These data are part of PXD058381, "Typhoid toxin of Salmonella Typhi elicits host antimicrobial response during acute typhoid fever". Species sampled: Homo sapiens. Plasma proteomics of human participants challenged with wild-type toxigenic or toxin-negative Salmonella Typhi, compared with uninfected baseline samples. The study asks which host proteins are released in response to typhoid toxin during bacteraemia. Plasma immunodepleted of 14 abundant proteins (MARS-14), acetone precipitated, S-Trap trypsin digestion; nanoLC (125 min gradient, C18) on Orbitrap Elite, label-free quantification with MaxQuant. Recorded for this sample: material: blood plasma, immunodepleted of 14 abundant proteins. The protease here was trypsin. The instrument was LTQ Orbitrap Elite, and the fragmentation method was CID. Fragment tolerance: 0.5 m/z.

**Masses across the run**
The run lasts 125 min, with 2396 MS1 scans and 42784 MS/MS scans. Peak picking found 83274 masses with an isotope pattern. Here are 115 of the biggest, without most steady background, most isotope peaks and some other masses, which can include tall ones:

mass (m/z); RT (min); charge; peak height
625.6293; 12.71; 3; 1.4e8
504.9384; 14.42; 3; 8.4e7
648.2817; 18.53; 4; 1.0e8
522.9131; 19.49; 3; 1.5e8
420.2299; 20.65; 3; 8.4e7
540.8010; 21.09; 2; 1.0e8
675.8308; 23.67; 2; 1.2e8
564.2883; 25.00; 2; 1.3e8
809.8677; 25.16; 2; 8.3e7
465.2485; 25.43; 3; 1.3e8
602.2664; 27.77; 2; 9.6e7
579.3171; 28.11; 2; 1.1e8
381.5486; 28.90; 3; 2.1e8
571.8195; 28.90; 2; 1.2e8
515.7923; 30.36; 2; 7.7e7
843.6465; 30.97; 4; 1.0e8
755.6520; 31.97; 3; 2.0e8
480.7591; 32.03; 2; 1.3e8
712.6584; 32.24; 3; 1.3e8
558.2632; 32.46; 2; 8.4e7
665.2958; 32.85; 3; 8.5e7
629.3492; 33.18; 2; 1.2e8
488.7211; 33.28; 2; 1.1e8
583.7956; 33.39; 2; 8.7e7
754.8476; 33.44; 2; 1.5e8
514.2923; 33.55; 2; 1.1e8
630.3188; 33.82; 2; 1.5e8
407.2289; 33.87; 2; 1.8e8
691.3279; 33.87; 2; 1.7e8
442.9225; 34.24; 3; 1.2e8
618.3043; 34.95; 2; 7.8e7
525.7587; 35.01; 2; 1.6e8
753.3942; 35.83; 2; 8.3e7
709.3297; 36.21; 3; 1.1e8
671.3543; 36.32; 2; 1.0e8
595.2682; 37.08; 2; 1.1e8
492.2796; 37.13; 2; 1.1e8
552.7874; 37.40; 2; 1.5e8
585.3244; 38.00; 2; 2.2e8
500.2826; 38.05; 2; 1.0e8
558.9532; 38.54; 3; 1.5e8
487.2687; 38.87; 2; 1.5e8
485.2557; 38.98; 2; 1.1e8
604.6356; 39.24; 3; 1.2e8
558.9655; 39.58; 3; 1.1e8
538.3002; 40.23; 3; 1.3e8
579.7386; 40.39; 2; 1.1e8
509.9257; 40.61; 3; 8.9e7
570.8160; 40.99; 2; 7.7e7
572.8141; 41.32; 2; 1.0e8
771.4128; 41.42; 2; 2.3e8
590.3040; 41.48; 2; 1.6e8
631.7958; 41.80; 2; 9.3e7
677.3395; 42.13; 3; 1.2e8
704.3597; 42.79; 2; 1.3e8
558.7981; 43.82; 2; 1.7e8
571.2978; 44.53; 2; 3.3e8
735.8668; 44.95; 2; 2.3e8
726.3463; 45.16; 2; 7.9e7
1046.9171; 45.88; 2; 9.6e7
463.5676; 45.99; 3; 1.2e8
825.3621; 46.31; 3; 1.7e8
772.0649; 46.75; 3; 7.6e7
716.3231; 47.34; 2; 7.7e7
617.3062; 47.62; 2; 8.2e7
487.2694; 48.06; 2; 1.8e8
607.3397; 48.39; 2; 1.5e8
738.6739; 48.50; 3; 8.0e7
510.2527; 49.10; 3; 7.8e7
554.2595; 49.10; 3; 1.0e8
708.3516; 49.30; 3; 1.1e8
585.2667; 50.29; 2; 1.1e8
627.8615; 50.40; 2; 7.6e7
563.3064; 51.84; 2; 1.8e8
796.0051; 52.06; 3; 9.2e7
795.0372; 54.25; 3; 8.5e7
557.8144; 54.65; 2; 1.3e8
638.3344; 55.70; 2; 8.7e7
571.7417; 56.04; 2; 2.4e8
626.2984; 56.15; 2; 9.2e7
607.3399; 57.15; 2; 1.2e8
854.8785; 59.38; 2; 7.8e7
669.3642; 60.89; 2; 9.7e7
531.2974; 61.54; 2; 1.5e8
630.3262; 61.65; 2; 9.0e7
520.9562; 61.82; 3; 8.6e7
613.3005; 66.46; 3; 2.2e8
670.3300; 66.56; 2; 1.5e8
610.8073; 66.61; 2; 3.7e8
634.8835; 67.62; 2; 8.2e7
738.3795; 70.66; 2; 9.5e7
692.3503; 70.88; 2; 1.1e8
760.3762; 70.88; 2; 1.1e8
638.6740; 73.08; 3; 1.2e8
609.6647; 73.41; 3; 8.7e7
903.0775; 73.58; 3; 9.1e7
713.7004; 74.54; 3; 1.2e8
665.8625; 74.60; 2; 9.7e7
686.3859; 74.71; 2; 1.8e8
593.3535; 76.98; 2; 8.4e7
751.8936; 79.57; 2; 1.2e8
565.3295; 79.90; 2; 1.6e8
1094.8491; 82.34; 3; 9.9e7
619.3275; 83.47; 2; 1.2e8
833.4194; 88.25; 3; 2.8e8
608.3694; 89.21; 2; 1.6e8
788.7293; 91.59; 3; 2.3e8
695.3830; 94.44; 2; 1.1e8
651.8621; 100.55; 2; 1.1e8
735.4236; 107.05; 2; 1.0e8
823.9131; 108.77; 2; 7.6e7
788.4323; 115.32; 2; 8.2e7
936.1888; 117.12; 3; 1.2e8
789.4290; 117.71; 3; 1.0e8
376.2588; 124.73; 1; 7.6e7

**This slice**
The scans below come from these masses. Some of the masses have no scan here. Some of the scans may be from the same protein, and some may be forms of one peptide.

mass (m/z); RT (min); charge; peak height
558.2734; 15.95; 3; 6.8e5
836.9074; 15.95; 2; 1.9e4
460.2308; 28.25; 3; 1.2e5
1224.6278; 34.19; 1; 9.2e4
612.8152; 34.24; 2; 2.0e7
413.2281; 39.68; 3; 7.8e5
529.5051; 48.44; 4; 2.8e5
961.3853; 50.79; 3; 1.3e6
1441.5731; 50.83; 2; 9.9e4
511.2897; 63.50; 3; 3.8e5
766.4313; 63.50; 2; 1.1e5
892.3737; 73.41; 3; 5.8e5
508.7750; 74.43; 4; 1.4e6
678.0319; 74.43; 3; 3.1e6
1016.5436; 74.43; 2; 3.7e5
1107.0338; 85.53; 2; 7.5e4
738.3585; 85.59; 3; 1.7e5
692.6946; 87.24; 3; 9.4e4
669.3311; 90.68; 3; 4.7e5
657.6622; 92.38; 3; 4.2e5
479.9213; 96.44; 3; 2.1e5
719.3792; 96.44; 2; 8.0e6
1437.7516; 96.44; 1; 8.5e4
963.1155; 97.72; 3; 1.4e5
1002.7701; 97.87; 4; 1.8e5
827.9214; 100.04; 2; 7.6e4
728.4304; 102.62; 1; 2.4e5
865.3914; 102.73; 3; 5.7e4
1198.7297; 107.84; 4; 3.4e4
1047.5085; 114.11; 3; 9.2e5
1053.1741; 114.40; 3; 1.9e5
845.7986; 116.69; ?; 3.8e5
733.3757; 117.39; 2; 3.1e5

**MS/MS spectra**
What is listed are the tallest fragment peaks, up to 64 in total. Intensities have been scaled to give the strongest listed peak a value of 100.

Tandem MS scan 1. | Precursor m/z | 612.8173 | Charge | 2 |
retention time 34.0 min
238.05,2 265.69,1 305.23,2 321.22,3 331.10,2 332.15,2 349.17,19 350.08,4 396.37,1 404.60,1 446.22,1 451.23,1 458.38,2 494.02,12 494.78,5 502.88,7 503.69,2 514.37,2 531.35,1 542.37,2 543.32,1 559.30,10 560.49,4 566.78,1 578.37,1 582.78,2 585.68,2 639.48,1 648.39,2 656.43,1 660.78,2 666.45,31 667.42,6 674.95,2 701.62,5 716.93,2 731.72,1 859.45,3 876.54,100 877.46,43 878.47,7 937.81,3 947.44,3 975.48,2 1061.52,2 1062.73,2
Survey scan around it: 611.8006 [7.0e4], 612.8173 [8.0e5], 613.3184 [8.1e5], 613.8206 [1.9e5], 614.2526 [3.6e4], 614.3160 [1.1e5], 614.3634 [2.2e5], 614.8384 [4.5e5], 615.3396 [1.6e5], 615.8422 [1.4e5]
Potential peptides:
- YGQPLPGYTTK - almost certain, 99%
Peak labels:
321.22,a(3)
331.10,b(3)-H2O
332.15,b(3)-NH3
349.17,b(3) or y(3)
494.02,y(9)-H2O²⁺
502.88,y(9)²⁺
542.37,b(5)-NH3
559.30,b(5)
560.49,b(5) M+1
666.45,y(6)
667.42,y(6) M+1
876.54,y(8)
877.46,y(8) M+1

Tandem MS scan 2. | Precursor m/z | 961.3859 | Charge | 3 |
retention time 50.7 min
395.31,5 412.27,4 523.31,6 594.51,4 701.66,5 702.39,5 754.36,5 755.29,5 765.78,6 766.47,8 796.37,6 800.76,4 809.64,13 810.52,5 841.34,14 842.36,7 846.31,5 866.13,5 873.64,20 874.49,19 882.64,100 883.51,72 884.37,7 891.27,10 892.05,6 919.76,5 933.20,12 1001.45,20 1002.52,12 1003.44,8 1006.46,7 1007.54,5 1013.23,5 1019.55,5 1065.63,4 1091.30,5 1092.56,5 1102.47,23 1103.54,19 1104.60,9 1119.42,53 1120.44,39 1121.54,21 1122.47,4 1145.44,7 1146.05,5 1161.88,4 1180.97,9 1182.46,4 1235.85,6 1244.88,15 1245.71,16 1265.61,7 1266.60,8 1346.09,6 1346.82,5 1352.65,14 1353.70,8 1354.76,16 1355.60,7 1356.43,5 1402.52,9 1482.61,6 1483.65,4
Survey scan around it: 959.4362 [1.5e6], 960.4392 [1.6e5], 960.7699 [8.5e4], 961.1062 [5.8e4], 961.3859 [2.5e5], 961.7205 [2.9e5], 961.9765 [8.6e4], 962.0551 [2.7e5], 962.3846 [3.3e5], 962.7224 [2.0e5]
Potential peptides:
- TDGC(cam)QHFC(cam)LPGQESYTC(cam)SC(cam)AQGYR - almost certain, 99%
Peak labels:
395.31,y(3)
523.31,y(4)
754.36,y(6)
765.78,b(13)²⁺
796.37,y(13)-H2O²⁺
809.64,b(14)²⁺
841.34,y(7)
842.36,y(7) M+1
846.31,b(7)
882.64,y(15)²⁺
891.27,b(15)²⁺
1001.45,y(8)
1002.52,y(8) M+1
1006.46,b(8)
1007.54,b(8) M+1
1092.56,y(18)²⁺
1102.47,y(9)
1103.54,y(9) M+1
1119.42,b(9)
1120.44,b(9) M+1
1244.88,b(21)²⁺
1265.61,y(10)
1352.65,y(11)
1353.70,y(11) M+1
1354.76,b(23)²⁺

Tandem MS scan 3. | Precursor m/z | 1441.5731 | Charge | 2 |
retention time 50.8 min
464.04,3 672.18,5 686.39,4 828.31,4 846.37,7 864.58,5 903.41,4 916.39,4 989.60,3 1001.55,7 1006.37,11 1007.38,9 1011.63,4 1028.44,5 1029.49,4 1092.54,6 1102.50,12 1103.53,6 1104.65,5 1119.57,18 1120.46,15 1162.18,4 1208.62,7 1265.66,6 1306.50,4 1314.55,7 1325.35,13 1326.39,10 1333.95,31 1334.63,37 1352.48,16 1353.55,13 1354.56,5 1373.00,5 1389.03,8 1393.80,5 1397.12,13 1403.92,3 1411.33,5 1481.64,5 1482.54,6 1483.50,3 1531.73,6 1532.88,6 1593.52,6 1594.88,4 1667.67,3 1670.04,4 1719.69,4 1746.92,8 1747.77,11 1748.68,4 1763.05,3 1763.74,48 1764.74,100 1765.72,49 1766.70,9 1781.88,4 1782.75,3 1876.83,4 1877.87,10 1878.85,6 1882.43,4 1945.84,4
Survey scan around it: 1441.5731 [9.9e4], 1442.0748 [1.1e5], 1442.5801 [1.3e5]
Same neutral mass as scan 2, in a different charge state and at about the same time. The peaks in common include that scan's b(7), b(8), b(9), y(8), y(10), y(11) and y(18)²⁺.
Potential peptides:
- TDGC(cam)QHFC(cam)LPGQESYTC(cam)SC(cam)AQGYR - highly likely, 90%
Peak labels:
828.31,b(7)-H2O
846.37,b(7)
1001.55,y(8)
1006.37,b(8)
1007.38,b(8) M+1
1092.54,y(18)²⁺
1102.50,y(9) or b(9)-NH3
1119.57,b(9)
1120.46,b(9) M+1
1265.66,y(10)
1333.95,y(22)²⁺
1334.63,y(11)-H2O
1352.48,y(11)
1353.55,y(11) M+1
1481.64,y(12)
1482.54,y(12) M+1
1746.92,y(15)-NH3
1747.77,y(15)-NH3 M+1
1763.74,y(15)
1876.83,y(16)

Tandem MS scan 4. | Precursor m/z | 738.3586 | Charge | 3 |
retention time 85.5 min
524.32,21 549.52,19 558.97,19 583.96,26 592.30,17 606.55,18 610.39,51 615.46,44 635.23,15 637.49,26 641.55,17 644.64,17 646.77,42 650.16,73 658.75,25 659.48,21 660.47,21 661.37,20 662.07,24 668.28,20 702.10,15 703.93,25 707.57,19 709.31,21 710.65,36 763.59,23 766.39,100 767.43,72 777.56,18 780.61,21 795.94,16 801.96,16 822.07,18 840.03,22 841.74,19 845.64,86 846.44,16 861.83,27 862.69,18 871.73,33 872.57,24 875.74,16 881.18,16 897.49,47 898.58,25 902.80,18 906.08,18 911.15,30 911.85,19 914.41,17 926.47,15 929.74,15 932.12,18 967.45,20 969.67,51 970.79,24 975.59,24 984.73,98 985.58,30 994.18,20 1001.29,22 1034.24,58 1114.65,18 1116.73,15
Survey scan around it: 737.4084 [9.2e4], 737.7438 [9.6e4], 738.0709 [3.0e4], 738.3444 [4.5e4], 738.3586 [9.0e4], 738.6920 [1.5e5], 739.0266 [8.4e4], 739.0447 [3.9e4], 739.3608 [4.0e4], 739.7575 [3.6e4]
Potential peptides:
- TLNQSSDELQLSMGNAMFVK - highly likely, 90%
Peak labels:
524.32,y(4)
549.52,y(10)²⁺
558.97,b(10)²⁺
615.46,b(11)²⁺
650.16,b(12)-H2O²⁺
709.31,y(6)
766.39,y(7)
845.64,b(16)²⁺
897.49,y(8)
898.58,y(8) M+1
911.15,b(17)²⁺
984.73,b(18)²⁺ or y(9)
1034.24,b(19)²⁺

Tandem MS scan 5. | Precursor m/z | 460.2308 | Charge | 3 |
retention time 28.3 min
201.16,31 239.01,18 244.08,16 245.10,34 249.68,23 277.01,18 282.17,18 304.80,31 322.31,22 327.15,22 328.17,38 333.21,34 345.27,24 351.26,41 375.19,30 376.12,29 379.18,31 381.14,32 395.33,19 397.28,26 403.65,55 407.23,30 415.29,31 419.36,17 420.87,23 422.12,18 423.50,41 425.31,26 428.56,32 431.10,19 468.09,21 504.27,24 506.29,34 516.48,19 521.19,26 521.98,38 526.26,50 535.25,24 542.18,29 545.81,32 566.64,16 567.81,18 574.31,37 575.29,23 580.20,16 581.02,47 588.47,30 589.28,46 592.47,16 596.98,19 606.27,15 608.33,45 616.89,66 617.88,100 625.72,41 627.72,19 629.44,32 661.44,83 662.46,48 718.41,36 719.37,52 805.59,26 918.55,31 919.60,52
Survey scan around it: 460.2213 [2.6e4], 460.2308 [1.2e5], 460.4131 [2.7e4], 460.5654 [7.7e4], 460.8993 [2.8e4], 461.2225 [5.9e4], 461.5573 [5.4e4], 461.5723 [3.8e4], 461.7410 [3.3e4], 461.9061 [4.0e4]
Potential peptides:
- (fo)-RPC(cam)FESLKADK - more likely than not, 75%
Peak labels:
282.17,b(2)
333.21,y(3)
403.65,b(6)²⁺
574.31,y(5)
589.28,b(4)
616.89,b(10)²⁺
661.44,y(6)
718.41,b(5)

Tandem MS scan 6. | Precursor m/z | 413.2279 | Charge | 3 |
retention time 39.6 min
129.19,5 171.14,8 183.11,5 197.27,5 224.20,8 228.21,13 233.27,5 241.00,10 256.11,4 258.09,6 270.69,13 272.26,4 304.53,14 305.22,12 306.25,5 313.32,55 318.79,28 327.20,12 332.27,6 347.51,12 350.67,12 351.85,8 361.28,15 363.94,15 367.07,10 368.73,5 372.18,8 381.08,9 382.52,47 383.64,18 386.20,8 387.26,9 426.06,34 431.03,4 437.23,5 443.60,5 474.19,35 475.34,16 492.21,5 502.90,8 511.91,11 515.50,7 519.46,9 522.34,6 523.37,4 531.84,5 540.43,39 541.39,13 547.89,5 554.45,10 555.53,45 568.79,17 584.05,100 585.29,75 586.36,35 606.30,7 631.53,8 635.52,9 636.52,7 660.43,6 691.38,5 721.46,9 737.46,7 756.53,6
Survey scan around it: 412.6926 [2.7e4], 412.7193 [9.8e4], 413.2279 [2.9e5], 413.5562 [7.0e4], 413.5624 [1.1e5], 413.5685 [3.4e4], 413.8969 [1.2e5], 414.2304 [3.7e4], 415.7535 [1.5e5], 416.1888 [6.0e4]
Potential peptides:
- AGKEPGLQ(-nh3)IWR - highly likely, 90%
Peak labels:
270.69,b(6)²⁺
327.20,b(7)²⁺
361.28,y(2)
382.52,b(8)²⁺
386.20,b(4)
474.19,y(3)
522.34,b(6)-H2O
540.43,b(6)
541.39,b(6) M+1
555.53,y(9)²⁺
584.05,y(10)²⁺

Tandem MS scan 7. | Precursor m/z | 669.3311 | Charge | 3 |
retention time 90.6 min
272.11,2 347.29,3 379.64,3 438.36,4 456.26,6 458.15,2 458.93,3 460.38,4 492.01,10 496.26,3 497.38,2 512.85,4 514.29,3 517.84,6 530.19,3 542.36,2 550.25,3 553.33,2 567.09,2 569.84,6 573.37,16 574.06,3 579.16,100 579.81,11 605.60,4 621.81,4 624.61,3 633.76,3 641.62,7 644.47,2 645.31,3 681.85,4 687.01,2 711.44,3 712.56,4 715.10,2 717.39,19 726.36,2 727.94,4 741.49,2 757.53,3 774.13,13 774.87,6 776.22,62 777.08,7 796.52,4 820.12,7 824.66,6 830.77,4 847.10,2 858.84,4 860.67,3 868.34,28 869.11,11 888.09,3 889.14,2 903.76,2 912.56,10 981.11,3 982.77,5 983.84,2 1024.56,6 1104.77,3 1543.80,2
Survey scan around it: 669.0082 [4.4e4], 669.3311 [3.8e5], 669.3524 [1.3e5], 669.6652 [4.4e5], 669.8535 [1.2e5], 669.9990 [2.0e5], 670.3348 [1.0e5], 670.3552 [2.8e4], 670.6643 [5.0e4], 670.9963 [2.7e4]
Potential peptides:
- C(cam)Q(-nh3)PSPDEARPLQALLDGR - more likely than not, 70%
Peak labels:
272.11,b(2)
347.29,y(3)
456.26,b(4)
460.38,y(4)
492.01,y(9)²⁺
512.85,b(9)²⁺
553.33,b(5)
569.84,y(10)²⁺
573.37,y(5)
579.16,y(16)³⁺
605.60,y(11)²⁺
644.47,y(6)
681.85,b(12)²⁺
717.39,b(13)²⁺
774.13,b(14)²⁺
776.22,y(14)²⁺
830.77,b(15)²⁺
868.34,b(8) or y(16)²⁺
888.09,b(16)²⁺
982.77,y(9)
983.84,y(9) M+1
1024.56,b(9)

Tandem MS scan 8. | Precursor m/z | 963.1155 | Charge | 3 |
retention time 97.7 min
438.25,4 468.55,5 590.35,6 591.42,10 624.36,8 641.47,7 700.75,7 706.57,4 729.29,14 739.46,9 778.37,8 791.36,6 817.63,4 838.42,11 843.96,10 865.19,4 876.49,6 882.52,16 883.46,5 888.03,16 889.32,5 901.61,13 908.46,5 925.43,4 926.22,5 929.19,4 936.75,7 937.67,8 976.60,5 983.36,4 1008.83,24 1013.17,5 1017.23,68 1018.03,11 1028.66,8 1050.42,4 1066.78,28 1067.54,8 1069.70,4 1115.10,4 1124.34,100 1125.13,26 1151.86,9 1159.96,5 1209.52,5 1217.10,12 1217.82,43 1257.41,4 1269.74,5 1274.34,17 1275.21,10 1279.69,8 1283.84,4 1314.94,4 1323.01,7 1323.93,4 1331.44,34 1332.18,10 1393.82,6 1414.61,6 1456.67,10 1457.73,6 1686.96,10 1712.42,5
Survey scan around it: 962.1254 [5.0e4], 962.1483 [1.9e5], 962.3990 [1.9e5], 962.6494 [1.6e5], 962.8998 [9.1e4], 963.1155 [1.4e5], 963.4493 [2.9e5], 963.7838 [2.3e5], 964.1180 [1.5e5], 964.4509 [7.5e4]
Potential peptides:
- LLNNWDVC(cam)ADMVGTFTDTEDPAKFK - almost certain, 99%
Peak labels:
438.25,b(4)-NH3
590.35,y(5)
624.36,b(5)-NH3
641.47,b(5)
729.29,y(13)²⁺
739.46,b(6)-NH3
778.37,y(14)²⁺
838.42,b(7)-NH3
843.96,y(15)²⁺
888.03,y(23)³⁺
901.61,y(16)²⁺
1017.23,y(18)²⁺
1050.42,y(9)
1066.78,y(19)²⁺
1115.10,y(20)-H2O²⁺
1124.34,y(20)²⁺
1151.86,y(10)
1217.10,y(21)²⁺
1274.34,y(22)²⁺
1331.44,y(23)²⁺
1456.67,y(13)
1457.73,y(13) M+1
1686.96,y(15)

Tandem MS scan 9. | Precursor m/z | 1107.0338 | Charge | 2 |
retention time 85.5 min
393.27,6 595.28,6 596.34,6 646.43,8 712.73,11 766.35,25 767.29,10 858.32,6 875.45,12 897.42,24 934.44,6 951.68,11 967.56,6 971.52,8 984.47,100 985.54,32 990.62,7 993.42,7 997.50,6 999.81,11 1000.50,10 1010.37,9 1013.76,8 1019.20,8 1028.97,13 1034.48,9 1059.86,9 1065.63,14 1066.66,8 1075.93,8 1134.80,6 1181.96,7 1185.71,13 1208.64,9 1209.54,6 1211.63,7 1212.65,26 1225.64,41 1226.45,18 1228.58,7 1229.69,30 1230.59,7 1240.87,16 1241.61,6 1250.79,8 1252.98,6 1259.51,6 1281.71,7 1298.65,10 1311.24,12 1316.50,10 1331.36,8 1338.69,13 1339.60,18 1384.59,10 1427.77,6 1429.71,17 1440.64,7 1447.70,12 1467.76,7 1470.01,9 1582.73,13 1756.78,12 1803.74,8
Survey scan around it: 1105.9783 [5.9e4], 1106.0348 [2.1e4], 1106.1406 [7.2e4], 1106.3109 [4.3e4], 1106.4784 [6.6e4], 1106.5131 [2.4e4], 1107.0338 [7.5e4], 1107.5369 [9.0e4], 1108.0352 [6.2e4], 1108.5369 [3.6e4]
Potential peptides:
- TLNQSSDELQLSMGNAMFVK - almost certain, 99%
Peak labels:
393.27,y(3)
595.28,y(5)
766.35,y(7)
767.29,y(7) M+1
858.32,b(8)-NH3
875.45,b(8)
897.42,y(8)
967.56,y(9)-NH3
971.52,b(9)-NH3
984.47,y(9)
985.54,y(9) M+1
1208.64,y(11)-NH3
1209.54,y(11)-NH3 M+1
1211.63,b(11)-H2O
1212.65,b(11)-NH3
1225.64,y(11)
1226.45,y(11) M+1
1229.69,b(11)
1230.59,b(11) M+1
1298.65,b(12)-H2O
1316.50,b(12)
1338.69,y(12)
1429.71,b(13)-H2O
1447.70,b(13)
1467.76,y(13)
1582.73,y(14)
1756.78,y(16)
1803.74,b(17)-NH3

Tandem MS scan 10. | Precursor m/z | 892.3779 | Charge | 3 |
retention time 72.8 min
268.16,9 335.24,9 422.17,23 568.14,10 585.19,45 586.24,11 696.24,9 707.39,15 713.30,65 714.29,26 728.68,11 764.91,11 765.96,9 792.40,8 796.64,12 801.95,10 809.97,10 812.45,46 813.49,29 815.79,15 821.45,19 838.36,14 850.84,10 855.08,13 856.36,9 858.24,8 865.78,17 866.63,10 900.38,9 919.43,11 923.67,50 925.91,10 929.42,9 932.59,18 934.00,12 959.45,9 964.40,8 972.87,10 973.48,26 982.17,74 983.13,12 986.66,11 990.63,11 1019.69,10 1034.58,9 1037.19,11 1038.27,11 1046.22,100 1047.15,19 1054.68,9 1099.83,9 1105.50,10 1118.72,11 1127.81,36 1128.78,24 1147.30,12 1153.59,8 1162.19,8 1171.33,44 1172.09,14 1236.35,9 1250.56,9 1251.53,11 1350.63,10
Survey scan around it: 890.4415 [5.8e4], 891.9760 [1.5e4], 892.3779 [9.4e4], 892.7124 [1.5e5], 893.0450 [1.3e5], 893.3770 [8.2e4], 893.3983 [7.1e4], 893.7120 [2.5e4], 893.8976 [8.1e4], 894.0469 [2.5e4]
Potential peptides:
- GNDDHWIVD(-h2o)TDYDTYAVQYSC(cam)R - about even, 45%
- GNDDHWIVDTD(-h2o)YDTYAVQYSC(cam)R - less likely, 15%
- GND(-h2o)DHWIVDTDYDTYAVQYSC(cam)R - less likely, 10%
- GNDD(-h2o)HWIVDTDYDTYAVQYSC(cam)R - less likely, 10%
Same sequence; the site is what is uncertain.
Peak labels, assuming the first:
335.24,y(2)
422.17,y(3)
568.14,b(10)²⁺ or y(4)-NH3
585.19,y(4)
586.24,y(4) M+1
696.24,y(5)-NH3
707.39,b(12)²⁺
713.30,y(5)
714.29,y(5) M+1
764.91,b(13)²⁺
812.45,y(6)
813.49,y(6) M+1
815.79,b(14)²⁺
821.45,y(13)²⁺
838.36,b(7)
919.43,b(8)-H2O or y(15)²⁺
932.59,b(16)²⁺
972.87,b(17)-H2O²⁺
982.17,b(17)²⁺
1046.22,b(18)²⁺
1127.81,b(19)²⁺
1162.19,b(20)-H2O²⁺
1171.33,b(20)²⁺
1250.56,b(11)

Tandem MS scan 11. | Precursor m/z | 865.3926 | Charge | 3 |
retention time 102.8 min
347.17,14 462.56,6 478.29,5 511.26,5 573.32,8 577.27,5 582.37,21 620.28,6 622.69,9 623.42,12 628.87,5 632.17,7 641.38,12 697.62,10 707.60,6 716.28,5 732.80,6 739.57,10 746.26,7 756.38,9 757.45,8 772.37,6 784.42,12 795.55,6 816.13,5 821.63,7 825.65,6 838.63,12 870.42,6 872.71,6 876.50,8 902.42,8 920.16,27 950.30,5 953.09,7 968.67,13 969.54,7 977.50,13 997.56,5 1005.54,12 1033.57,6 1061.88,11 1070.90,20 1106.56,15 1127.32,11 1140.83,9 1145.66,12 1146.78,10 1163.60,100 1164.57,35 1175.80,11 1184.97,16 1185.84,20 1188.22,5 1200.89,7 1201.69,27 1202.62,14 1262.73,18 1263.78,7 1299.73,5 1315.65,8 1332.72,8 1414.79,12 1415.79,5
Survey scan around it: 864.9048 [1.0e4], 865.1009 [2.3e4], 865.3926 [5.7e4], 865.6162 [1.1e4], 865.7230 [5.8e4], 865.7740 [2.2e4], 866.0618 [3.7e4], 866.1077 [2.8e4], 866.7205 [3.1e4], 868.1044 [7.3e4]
Potential peptides:
- LLNNWDVC(cam)ADMVGTFTDTED(-h2o)PAK - less likely, 30%
- LLNNWDVC(cam)ADMVGTFTD(-h2o)TEDPAK - less likely, 30%
- LLNNWDVC(cam)ADMVGTFTDT(-h2o)EDPAK - less likely, 10%
- LLNNWDVC(cam)ADMVGTFTDTE(-h2o)DPAK - less likely, 10%
Same sequence; the site is what is uncertain.
Peak labels, assuming the first:
573.32,y(11)-H2O²⁺
582.37,y(11)²⁺
623.42,b(5)-H2O
632.17,y(12)²⁺
641.38,b(5)
697.62,y(13)²⁺
756.38,b(6)
795.55,b(14)²⁺
870.42,y(16)²⁺
920.16,y(17)²⁺
997.56,b(8)-H2O
1005.54,y(9)
1070.90,y(19)²⁺
1106.56,y(10)
1140.83,b(20)²⁺
1163.60,y(11)
1164.57,y(11) M+1
1175.80,y(21)-H2O²⁺
1184.97,y(21)²⁺
1201.69,b(10)
1202.62,b(10) M+1
1262.73,y(12)
1263.78,y(12) M+1
1315.65,b(11)-NH3
1332.72,b(11)

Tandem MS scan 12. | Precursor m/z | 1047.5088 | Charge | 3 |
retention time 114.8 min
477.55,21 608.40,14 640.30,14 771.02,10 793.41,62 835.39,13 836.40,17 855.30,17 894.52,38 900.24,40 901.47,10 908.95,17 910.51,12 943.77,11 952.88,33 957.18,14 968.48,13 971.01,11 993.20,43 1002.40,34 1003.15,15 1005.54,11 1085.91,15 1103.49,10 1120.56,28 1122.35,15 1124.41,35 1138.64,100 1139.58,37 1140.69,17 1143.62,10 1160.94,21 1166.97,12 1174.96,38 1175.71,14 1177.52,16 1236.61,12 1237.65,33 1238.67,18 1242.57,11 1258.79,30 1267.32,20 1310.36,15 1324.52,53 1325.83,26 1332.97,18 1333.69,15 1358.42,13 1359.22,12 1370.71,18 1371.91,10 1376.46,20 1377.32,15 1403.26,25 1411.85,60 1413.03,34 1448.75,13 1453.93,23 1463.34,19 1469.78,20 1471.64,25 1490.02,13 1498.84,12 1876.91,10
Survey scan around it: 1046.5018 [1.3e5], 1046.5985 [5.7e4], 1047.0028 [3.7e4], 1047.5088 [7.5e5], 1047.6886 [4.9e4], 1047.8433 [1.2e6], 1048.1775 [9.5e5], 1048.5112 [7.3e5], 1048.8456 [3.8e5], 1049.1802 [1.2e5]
Potential peptides:
- KDPEGLFLQDNIVAEFSVDETGQMSATAK - almost certain, 99%
Peak labels:
608.40,y(6)
640.30,b(6)
771.02,b(14)²⁺
793.41,y(8)
835.39,b(15)²⁺
836.40,y(16)²⁺
894.52,y(9)
900.24,b(16)-H2O²⁺ or b(8)
908.95,b(16)²⁺
943.77,b(17)-H2O²⁺
952.88,b(17)²⁺
993.20,b(18)-H2O²⁺
1002.40,b(18)²⁺
1005.54,y(10)-H2O
1120.56,y(11)-H2O
1124.41,b(20)²⁺
1138.64,y(11)
1139.58,y(11) M+1
1143.62,b(10)
1174.96,b(21)²⁺
1177.52,y(22)²⁺
1237.65,y(12)
1238.67,y(12) M+1
1267.32,b(23)²⁺
1324.52,y(13)
1332.97,b(24)²⁺
1370.71,b(12)
1376.46,b(25)²⁺
1411.85,b(26)²⁺
1469.78,b(13)
1471.64,y(14)

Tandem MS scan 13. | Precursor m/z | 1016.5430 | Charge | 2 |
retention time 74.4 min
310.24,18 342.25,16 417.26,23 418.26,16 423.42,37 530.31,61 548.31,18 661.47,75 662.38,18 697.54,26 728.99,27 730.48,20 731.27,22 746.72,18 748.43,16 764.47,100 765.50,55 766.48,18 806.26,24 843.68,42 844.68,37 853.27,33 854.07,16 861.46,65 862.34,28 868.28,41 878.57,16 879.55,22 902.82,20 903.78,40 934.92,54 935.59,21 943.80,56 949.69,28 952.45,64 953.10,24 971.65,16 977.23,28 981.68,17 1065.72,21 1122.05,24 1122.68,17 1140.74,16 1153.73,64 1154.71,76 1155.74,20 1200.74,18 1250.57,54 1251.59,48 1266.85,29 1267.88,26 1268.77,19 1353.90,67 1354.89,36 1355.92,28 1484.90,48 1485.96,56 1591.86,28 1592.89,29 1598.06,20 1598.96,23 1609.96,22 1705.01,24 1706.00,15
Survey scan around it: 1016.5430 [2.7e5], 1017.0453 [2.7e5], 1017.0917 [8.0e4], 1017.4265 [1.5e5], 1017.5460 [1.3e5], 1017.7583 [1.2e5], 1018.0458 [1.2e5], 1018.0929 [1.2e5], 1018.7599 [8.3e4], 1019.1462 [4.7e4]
Potential peptides:
- EPAHLMSLFGGKPMIIYK - almost certain, 99%
Peak labels:
310.24,y(2)
417.26,b(4)-H2O
423.42,y(3)
530.31,b(5)-H2O
548.31,b(5)
661.47,b(6)-H2O
662.38,b(6)-H2O M+1
748.43,b(7)-H2O
764.47,y(6)
765.50,y(6) M+1
766.48,b(7)
861.46,b(8)-H2O
862.34,b(8)-H2O M+1
868.28,y(15)²⁺
879.55,b(8)
903.78,y(16)²⁺
943.80,b(17)²⁺
949.69,y(8)
952.45,y(17)²⁺
1122.68,b(11)-H2O
1140.74,b(11)
1153.73,y(10)
1266.85,y(11)
1267.88,y(11) M+1
1268.77,b(12)
1353.90,y(12)
1354.89,y(12) M+1
1484.90,y(13)
1591.86,b(15)-H2O
1598.06,y(14)
1598.96,y(14) M+1
1609.96,b(15)
1705.01,b(16)-H2O

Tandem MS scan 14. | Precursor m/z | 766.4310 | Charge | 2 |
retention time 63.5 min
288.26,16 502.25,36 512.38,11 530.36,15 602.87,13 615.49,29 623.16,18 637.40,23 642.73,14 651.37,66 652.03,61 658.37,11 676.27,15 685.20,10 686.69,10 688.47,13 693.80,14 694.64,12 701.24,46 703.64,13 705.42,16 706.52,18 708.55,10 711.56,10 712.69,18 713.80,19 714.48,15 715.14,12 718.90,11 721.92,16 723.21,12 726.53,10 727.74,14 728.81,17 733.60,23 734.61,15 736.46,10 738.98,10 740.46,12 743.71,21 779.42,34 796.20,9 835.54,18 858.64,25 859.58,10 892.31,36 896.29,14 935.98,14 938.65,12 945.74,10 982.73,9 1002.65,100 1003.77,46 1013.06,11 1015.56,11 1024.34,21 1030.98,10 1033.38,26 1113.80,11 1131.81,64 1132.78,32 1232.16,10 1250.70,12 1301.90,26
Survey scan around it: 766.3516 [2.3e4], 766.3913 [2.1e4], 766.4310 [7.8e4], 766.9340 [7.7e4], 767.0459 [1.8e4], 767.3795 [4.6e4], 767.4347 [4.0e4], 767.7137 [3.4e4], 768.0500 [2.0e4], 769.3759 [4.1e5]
Potential peptides:
- MVGLEGSDKLTILR - almost certain, 99%
Peak labels:
288.26,b(3) or y(2)
502.25,y(4) or y(9)²⁺
512.38,b(5)-H2O
530.36,b(5)
615.49,y(5)
623.16,y(11)²⁺ or b(12)²⁺
651.37,y(12)²⁺
701.24,y(13)²⁺
726.53,y(6)-NH3
743.71,y(6)
858.64,y(7)
859.58,y(7) M+1
945.74,y(8)
1002.65,y(9)
1003.77,y(9) M+1
1113.80,b(11)-H2O or y(10)-H2O
1131.81,y(10)
1132.78,y(10) M+1
1301.90,y(12)

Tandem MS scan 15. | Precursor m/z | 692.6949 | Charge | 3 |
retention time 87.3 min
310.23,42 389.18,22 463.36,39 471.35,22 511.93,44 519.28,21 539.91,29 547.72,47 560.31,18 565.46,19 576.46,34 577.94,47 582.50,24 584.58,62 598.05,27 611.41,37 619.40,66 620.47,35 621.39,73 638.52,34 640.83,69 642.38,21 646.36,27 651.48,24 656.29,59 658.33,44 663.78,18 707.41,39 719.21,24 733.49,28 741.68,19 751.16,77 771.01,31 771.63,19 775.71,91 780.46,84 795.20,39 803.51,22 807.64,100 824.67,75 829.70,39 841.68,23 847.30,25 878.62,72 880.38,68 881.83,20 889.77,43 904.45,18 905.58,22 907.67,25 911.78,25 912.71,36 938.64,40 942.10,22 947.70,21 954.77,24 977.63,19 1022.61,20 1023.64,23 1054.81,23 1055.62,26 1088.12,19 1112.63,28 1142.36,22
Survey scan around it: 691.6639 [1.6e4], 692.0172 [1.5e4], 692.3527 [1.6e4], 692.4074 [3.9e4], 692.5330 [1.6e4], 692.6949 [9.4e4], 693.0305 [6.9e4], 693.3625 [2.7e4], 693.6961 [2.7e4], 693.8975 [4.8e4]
Potential peptides:
- (fo)-EPAHLMSLFGGKPM(ox)IIYK - highly likely, 85%
Peak labels:
310.23,y(2)
463.36,b(4)
511.93,y(9)²⁺
576.46,b(5)
584.58,y(15)³⁺ or b(11)²⁺
707.41,b(6)
751.16,y(13)²⁺
771.01,b(14)²⁺
780.46,y(6)
807.64,y(14)²⁺
907.67,b(8)
911.78,y(16)²⁺
1022.61,y(9)

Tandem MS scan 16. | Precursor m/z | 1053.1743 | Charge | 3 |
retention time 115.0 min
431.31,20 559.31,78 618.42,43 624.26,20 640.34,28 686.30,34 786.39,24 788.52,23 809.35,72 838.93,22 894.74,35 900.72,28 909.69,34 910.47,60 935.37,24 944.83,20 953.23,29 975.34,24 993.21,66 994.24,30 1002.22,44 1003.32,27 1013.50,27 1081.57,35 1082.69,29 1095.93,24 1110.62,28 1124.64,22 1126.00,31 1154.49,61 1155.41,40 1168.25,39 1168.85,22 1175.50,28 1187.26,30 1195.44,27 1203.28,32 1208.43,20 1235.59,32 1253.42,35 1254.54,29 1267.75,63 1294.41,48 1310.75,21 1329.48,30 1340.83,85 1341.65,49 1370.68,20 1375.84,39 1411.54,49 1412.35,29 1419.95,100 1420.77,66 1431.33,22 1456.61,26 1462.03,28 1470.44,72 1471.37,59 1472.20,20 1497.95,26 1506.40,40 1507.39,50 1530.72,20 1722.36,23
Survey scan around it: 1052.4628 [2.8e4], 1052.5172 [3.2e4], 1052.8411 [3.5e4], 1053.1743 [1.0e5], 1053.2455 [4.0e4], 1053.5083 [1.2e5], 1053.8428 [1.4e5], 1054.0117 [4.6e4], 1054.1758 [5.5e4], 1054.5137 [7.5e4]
Potential peptides:
- KDPEGLFLQDNIVAEFSVDETGQM(ox)SATAK isolated at M+1 - about even, 45%
- KDPEGLFLQDN(deam)IVAEFSVDETGQM(ox)SATAK - less likely, 25%
- KDPEGLFLQ(deam)DNIVAEFSVDETGQM(ox)SATAK - less likely, 10%
Peak labels, assuming the first:
624.26,y(6)
640.34,b(6)
686.30,b(12)²⁺
809.35,y(8)
910.47,y(9)
1002.22,b(18)²⁺
1154.49,y(11)
1155.41,y(11) M+1
1203.28,b(22)²⁺
1253.42,y(12)
1254.54,y(12) M+1
1340.83,b(24)²⁺
1370.68,b(12)
1419.95,b(26)²⁺
1470.44,b(27)²⁺

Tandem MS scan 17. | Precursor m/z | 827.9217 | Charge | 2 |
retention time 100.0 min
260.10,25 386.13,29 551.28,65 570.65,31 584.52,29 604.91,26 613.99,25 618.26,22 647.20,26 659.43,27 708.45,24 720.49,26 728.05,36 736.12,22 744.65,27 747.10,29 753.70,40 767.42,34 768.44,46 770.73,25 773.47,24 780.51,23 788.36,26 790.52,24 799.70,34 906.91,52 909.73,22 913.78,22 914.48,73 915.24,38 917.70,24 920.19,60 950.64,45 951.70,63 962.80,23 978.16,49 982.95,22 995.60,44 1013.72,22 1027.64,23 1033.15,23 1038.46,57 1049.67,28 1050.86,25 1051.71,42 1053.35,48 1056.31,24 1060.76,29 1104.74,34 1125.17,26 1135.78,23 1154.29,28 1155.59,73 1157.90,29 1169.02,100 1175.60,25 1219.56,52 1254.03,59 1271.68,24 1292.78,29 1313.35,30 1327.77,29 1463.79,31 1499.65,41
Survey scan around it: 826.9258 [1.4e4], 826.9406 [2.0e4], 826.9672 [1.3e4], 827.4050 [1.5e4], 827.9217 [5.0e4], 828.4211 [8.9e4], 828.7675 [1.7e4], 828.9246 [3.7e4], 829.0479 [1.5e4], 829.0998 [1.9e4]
Potential peptides:
- VEGVDQLFTDYQIK - more likely than not, 70%
Peak labels:
260.10,y(2)
551.28,y(4)
767.42,y(6)
914.48,y(7)
1027.64,y(8)
1155.59,y(9)

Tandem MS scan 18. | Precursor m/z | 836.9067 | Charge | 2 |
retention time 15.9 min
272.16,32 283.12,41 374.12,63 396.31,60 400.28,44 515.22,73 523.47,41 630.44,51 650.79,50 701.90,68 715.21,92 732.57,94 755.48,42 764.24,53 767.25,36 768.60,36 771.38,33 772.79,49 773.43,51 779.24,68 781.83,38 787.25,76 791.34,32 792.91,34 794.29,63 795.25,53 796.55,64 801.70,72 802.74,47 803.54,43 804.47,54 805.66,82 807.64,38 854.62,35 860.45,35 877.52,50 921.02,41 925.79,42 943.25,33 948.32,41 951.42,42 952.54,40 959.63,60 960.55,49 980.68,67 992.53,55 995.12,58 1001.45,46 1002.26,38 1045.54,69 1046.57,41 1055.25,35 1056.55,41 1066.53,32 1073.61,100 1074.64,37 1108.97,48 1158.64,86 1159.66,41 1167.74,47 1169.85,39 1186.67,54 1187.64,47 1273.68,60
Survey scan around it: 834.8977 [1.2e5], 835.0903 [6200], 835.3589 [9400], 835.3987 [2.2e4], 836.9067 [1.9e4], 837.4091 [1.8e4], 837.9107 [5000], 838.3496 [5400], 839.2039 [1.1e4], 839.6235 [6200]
Potential peptides:
- (fo)-GQC(cam)IINSNKDDRPK - highly likely, 85%
Peak labels:
374.12,b(3)
400.28,y(3)
630.44,y(5)
959.63,y(8)
1073.61,y(9)
1074.64,y(9) M+1
1158.64,b(10)
1159.66,b(10) M+1
1186.67,y(10)
1187.64,y(10) M+1
1273.68,b(11)

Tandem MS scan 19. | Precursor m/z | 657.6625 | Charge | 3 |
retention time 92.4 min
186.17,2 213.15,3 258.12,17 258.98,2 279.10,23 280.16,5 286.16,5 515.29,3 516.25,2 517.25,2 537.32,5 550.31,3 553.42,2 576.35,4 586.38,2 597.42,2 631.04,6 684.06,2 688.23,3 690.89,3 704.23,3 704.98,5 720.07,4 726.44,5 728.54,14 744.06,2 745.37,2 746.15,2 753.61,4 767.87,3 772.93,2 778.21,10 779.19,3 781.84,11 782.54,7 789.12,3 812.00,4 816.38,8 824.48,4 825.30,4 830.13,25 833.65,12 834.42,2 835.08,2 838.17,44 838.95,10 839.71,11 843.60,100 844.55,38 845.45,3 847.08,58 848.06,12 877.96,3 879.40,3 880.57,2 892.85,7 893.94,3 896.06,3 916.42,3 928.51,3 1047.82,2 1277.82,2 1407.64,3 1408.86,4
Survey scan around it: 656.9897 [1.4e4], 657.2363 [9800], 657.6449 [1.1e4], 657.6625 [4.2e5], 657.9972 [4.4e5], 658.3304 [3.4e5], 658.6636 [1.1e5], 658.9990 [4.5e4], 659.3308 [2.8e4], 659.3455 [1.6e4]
Potential peptides:
- WVMVPM(ox)MSLHHLTIPY - about even, 55%
- WVMVPMM(ox)SLHHLTIPY - less likely, 35%
Same sequence; the site is what is uncertain.
Peak labels, assuming the first:
258.12,a(2)
279.10,y(2)
286.16,b(2)
537.32,b(9)-H2O²⁺
728.54,y(12)²⁺
778.21,y(13)²⁺
781.84,b(13)-H2O²⁺ or b(13)-NH3²⁺
838.17,b(14)-H2O²⁺
843.60,y(14)²⁺
847.08,b(14)²⁺

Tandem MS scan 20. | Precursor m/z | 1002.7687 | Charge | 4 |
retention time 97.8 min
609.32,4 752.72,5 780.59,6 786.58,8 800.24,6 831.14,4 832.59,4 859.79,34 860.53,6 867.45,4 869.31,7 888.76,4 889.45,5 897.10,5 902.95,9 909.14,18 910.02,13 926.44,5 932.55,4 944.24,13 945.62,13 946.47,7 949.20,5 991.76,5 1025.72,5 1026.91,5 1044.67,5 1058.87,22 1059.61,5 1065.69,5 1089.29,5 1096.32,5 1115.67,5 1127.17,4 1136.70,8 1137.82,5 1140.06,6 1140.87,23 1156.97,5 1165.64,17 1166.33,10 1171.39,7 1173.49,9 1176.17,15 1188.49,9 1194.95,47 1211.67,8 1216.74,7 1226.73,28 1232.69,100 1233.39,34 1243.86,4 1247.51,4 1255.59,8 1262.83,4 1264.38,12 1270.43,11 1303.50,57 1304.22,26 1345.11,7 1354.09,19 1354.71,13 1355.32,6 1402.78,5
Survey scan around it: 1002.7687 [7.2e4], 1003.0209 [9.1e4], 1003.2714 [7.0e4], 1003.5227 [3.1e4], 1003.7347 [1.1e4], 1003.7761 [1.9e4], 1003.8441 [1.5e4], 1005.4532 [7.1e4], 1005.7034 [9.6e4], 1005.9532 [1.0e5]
Potential peptides:
- AGALNSNDAFVLKTPSAAYLWVGTGASEAEKTGAQELLR isolated at M+1 - about even, 55%
- AGALNSNDAFVLKTPSAAYLWVGTGASEAEKTGAQ(deam)ELLR - less likely, 25%
Either deamidation, or the instrument picked a heavier isotope.
Peak labels, assuming the first:
786.58,y(7)
859.79,y(17)²⁺
902.95,y(26)³⁺
909.14,y(18)²⁺
945.62,y(27)³⁺
1058.87,y(20)²⁺
1140.06,y(21)²⁺
1173.49,b(12)
1232.69,y(35)³⁺
1270.43,y(36)³⁺
1303.50,y(25)²⁺
1354.09,y(26)²⁺
1402.78,b(14)

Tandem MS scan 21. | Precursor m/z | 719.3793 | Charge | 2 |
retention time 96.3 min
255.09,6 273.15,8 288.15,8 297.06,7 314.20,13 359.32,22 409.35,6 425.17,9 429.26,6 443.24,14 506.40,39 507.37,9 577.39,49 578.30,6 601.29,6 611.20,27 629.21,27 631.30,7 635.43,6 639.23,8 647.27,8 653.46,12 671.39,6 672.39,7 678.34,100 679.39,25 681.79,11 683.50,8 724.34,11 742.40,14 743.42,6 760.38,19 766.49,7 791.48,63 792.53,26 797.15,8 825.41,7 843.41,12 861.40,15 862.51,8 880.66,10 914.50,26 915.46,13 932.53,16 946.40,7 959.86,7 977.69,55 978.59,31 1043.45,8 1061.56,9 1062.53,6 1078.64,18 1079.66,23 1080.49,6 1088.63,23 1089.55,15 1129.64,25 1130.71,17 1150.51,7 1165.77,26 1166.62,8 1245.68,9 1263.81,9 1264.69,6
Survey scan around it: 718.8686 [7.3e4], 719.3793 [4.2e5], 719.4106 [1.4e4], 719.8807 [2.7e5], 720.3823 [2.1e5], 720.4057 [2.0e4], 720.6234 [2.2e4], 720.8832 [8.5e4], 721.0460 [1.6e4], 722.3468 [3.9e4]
Potential peptides:
- GGSASTWLTAFALR - almost certain, 99%
Peak labels:
255.09,b(4)-H2O
273.15,b(4)
288.15,y(2)
359.32,y(3)
443.24,b(6)-H2O
506.40,y(4)
507.37,y(4) M+1
577.39,y(5)
578.30,y(5) M+1
647.27,b(7)
678.34,y(6)
679.39,y(6) M+1
742.40,b(8)-H2O
760.38,b(8)
791.48,y(7)
792.53,y(7) M+1
843.41,b(9)-H2O
861.40,b(9)
862.51,b(9) M+1
914.50,b(10)-H2O
915.46,b(10)-H2O M+1
932.53,b(10)
977.69,y(8)
978.59,y(8) M+1
1061.56,b(11)-H2O
1062.53,b(11)-H2O M+1
1078.64,y(9)
1079.66,b(11)
1080.49,b(11) M+1
1150.51,b(12)
1165.77,y(10)
1166.62,y(10) M+1
1245.68,b(13)-H2O
1263.81,b(13)
1264.69,b(13) M+1

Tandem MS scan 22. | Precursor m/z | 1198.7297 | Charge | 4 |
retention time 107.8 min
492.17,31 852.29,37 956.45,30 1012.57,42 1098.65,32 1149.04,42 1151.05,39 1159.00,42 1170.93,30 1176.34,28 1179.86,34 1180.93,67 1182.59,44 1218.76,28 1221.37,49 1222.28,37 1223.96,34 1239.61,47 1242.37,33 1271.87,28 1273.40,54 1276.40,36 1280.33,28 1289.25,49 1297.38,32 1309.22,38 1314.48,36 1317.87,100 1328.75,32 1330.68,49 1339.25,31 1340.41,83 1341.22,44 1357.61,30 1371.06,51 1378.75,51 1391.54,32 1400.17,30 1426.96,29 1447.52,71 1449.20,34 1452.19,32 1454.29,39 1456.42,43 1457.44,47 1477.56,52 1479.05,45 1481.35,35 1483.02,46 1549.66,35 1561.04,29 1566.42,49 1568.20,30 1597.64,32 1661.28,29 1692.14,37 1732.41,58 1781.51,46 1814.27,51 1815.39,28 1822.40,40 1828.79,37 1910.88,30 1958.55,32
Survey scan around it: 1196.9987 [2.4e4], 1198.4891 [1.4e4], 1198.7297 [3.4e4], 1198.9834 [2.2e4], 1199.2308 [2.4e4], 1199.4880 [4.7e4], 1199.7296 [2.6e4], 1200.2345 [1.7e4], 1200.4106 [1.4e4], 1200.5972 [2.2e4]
Potential peptides: none found

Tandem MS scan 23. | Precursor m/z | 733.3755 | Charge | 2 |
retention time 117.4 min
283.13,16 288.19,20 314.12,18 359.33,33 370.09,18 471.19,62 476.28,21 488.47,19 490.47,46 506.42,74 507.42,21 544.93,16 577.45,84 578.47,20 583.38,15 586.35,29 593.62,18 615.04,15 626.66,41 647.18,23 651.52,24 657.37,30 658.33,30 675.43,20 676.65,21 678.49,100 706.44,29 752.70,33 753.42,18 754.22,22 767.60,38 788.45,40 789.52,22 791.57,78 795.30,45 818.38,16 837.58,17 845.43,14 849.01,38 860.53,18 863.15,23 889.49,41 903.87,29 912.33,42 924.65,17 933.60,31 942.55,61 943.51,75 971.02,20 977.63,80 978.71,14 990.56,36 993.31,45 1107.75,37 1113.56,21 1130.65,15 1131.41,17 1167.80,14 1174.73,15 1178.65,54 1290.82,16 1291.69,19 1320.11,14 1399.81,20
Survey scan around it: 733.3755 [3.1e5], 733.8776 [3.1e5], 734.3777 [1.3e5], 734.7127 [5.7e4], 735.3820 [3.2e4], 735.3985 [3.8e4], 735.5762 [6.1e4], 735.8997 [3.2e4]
Compared with scan 21, this peptide measures about 27.99 Da heavier. Recurring here: that scan's y(2), y(3), y(4), y(5), y(6), y(7) and y(8). Shifted by that mass: that scan's b(7) to 675.43, b(8) to 788.45, b(9) to 889.49, b(12) to 1178.65, b(13) to 1291.69.
Potential peptides:
- (fo)-GGSASTWLTAFALR - more likely than not, 75%
- GGS(fo)ASTWLTAFALR - less likely, 10%
Same sequence; the site is what is uncertain.
Peak labels, assuming the first:
283.13,b(4)-H2O
288.19,y(2)
359.33,y(3)
471.19,b(6)-H2O
488.47,y(4)-H2O
506.42,y(4)
507.42,y(4) M+1
577.45,y(5)
578.47,y(5) M+1
583.38,y(10)²⁺
657.37,b(7)-H2O
675.43,b(7)
678.49,y(6)
788.45,b(8)
789.52,b(8) M+1
791.57,y(7)
889.49,b(9)
942.55,b(10)-H2O
977.63,y(8)
978.71,y(8) M+1
1178.65,b(12)
1291.69,b(13)

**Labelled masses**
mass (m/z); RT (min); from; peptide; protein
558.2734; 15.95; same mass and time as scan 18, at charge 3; (fo)-GQC(cam)IINSNKDDRPK; AFM
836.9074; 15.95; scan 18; (fo)-GQC(cam)IINSNKDDRPK; AFM
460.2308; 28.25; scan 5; (fo)-RPC(cam)FESLKADK (uncertain); AFM, if the peptide is right
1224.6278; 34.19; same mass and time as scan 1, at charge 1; YGQPLPGYTTK; IGFBP3
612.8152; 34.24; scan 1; YGQPLPGYTTK; IGFBP3
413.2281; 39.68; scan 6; AGKEPGLQ(-nh3)IWR; GSN
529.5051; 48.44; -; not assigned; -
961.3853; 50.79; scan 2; TDGC(cam)QHFC(cam)LPGQESYTC(cam)SC(cam)AQGYR; PROZ
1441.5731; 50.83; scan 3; TDGC(cam)QHFC(cam)LPGQESYTC(cam)SC(cam)AQGYR; PROZ
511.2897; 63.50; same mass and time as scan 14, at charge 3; MVGLEGSDKLTILR; FCN2
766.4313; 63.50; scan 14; MVGLEGSDKLTILR; FCN2
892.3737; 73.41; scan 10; GNDDHWIVD(-h2o)TDYDTYAVQYSC(cam)R (only a guess); RBP4, if the peptide is right
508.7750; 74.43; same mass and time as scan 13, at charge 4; EPAHLMSLFGGKPMIIYK; GSN
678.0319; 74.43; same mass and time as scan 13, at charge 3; EPAHLMSLFGGKPMIIYK; GSN
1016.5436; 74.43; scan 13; EPAHLMSLFGGKPMIIYK; GSN
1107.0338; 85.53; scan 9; TLNQSSDELQLSMGNAMFVK; SERPINA3
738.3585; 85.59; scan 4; TLNQSSDELQLSMGNAMFVK; SERPINA3
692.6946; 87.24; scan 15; (fo)-EPAHLMSLFGGKPM(ox)IIYK; GSN
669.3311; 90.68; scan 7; C(cam)Q(-nh3)PSPDEARPLQALLDGR (uncertain); IGFBP3, if the peptide is right
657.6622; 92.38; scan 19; WVMVPM(ox)MSLHHLTIPY (site uncertain); SERPINA3
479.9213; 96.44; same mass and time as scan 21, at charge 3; GGSASTWLTAFALR; C5
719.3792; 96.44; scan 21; GGSASTWLTAFALR; C5
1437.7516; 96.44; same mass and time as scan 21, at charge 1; GGSASTWLTAFALR; C5
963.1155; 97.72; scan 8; LLNNWDVC(cam)ADMVGTFTDTEDPAKFK; RBP4
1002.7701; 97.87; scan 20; AGALNSNDAFVLKTPSAAYLWVGTGASEAEKTGAQELLR isolated at M+1 (uncertain); GSN, if the peptide is right
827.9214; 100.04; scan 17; VEGVDQLFTDYQIK (uncertain); C5, if the peptide is right
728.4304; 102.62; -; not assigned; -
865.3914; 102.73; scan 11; LLNNWDVC(cam)ADMVGTFTDTED(-h2o)PAK (only a guess); RBP4, if the peptide is right
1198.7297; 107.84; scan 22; not assigned; -
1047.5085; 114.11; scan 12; KDPEGLFLQDNIVAEFSVDETGQMSATAK; RBP4
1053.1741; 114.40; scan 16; KDPEGLFLQDNIVAEFSVDETGQM(ox)SATAK isolated at M+1 (modification uncertain); RBP4
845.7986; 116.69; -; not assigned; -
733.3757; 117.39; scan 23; (fo)-GGSASTWLTAFALR (site uncertain); C5

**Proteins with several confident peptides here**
- Scans 4, 9 and 19: 2 peptides of Alpha-1-antichymotrypsin (SERPINA3, P01011). These scans cover residues 125-144 and 238-253 of its 423 residues.
- Scans 6, 13 and 15: 2 peptides of Gelsolin (GSN, P06396). These scans cover residues 62-72 and 531-548 of its 782 residues. Scan 20 may belong here too.
- Scans 8, 12 and 16: 2 peptides of Retinol-binding protein 4 (RBP4, P02753). These scans cover residues 48-76 and 81-105 of its 201 residues. Scans 10 and 11 may belong here too.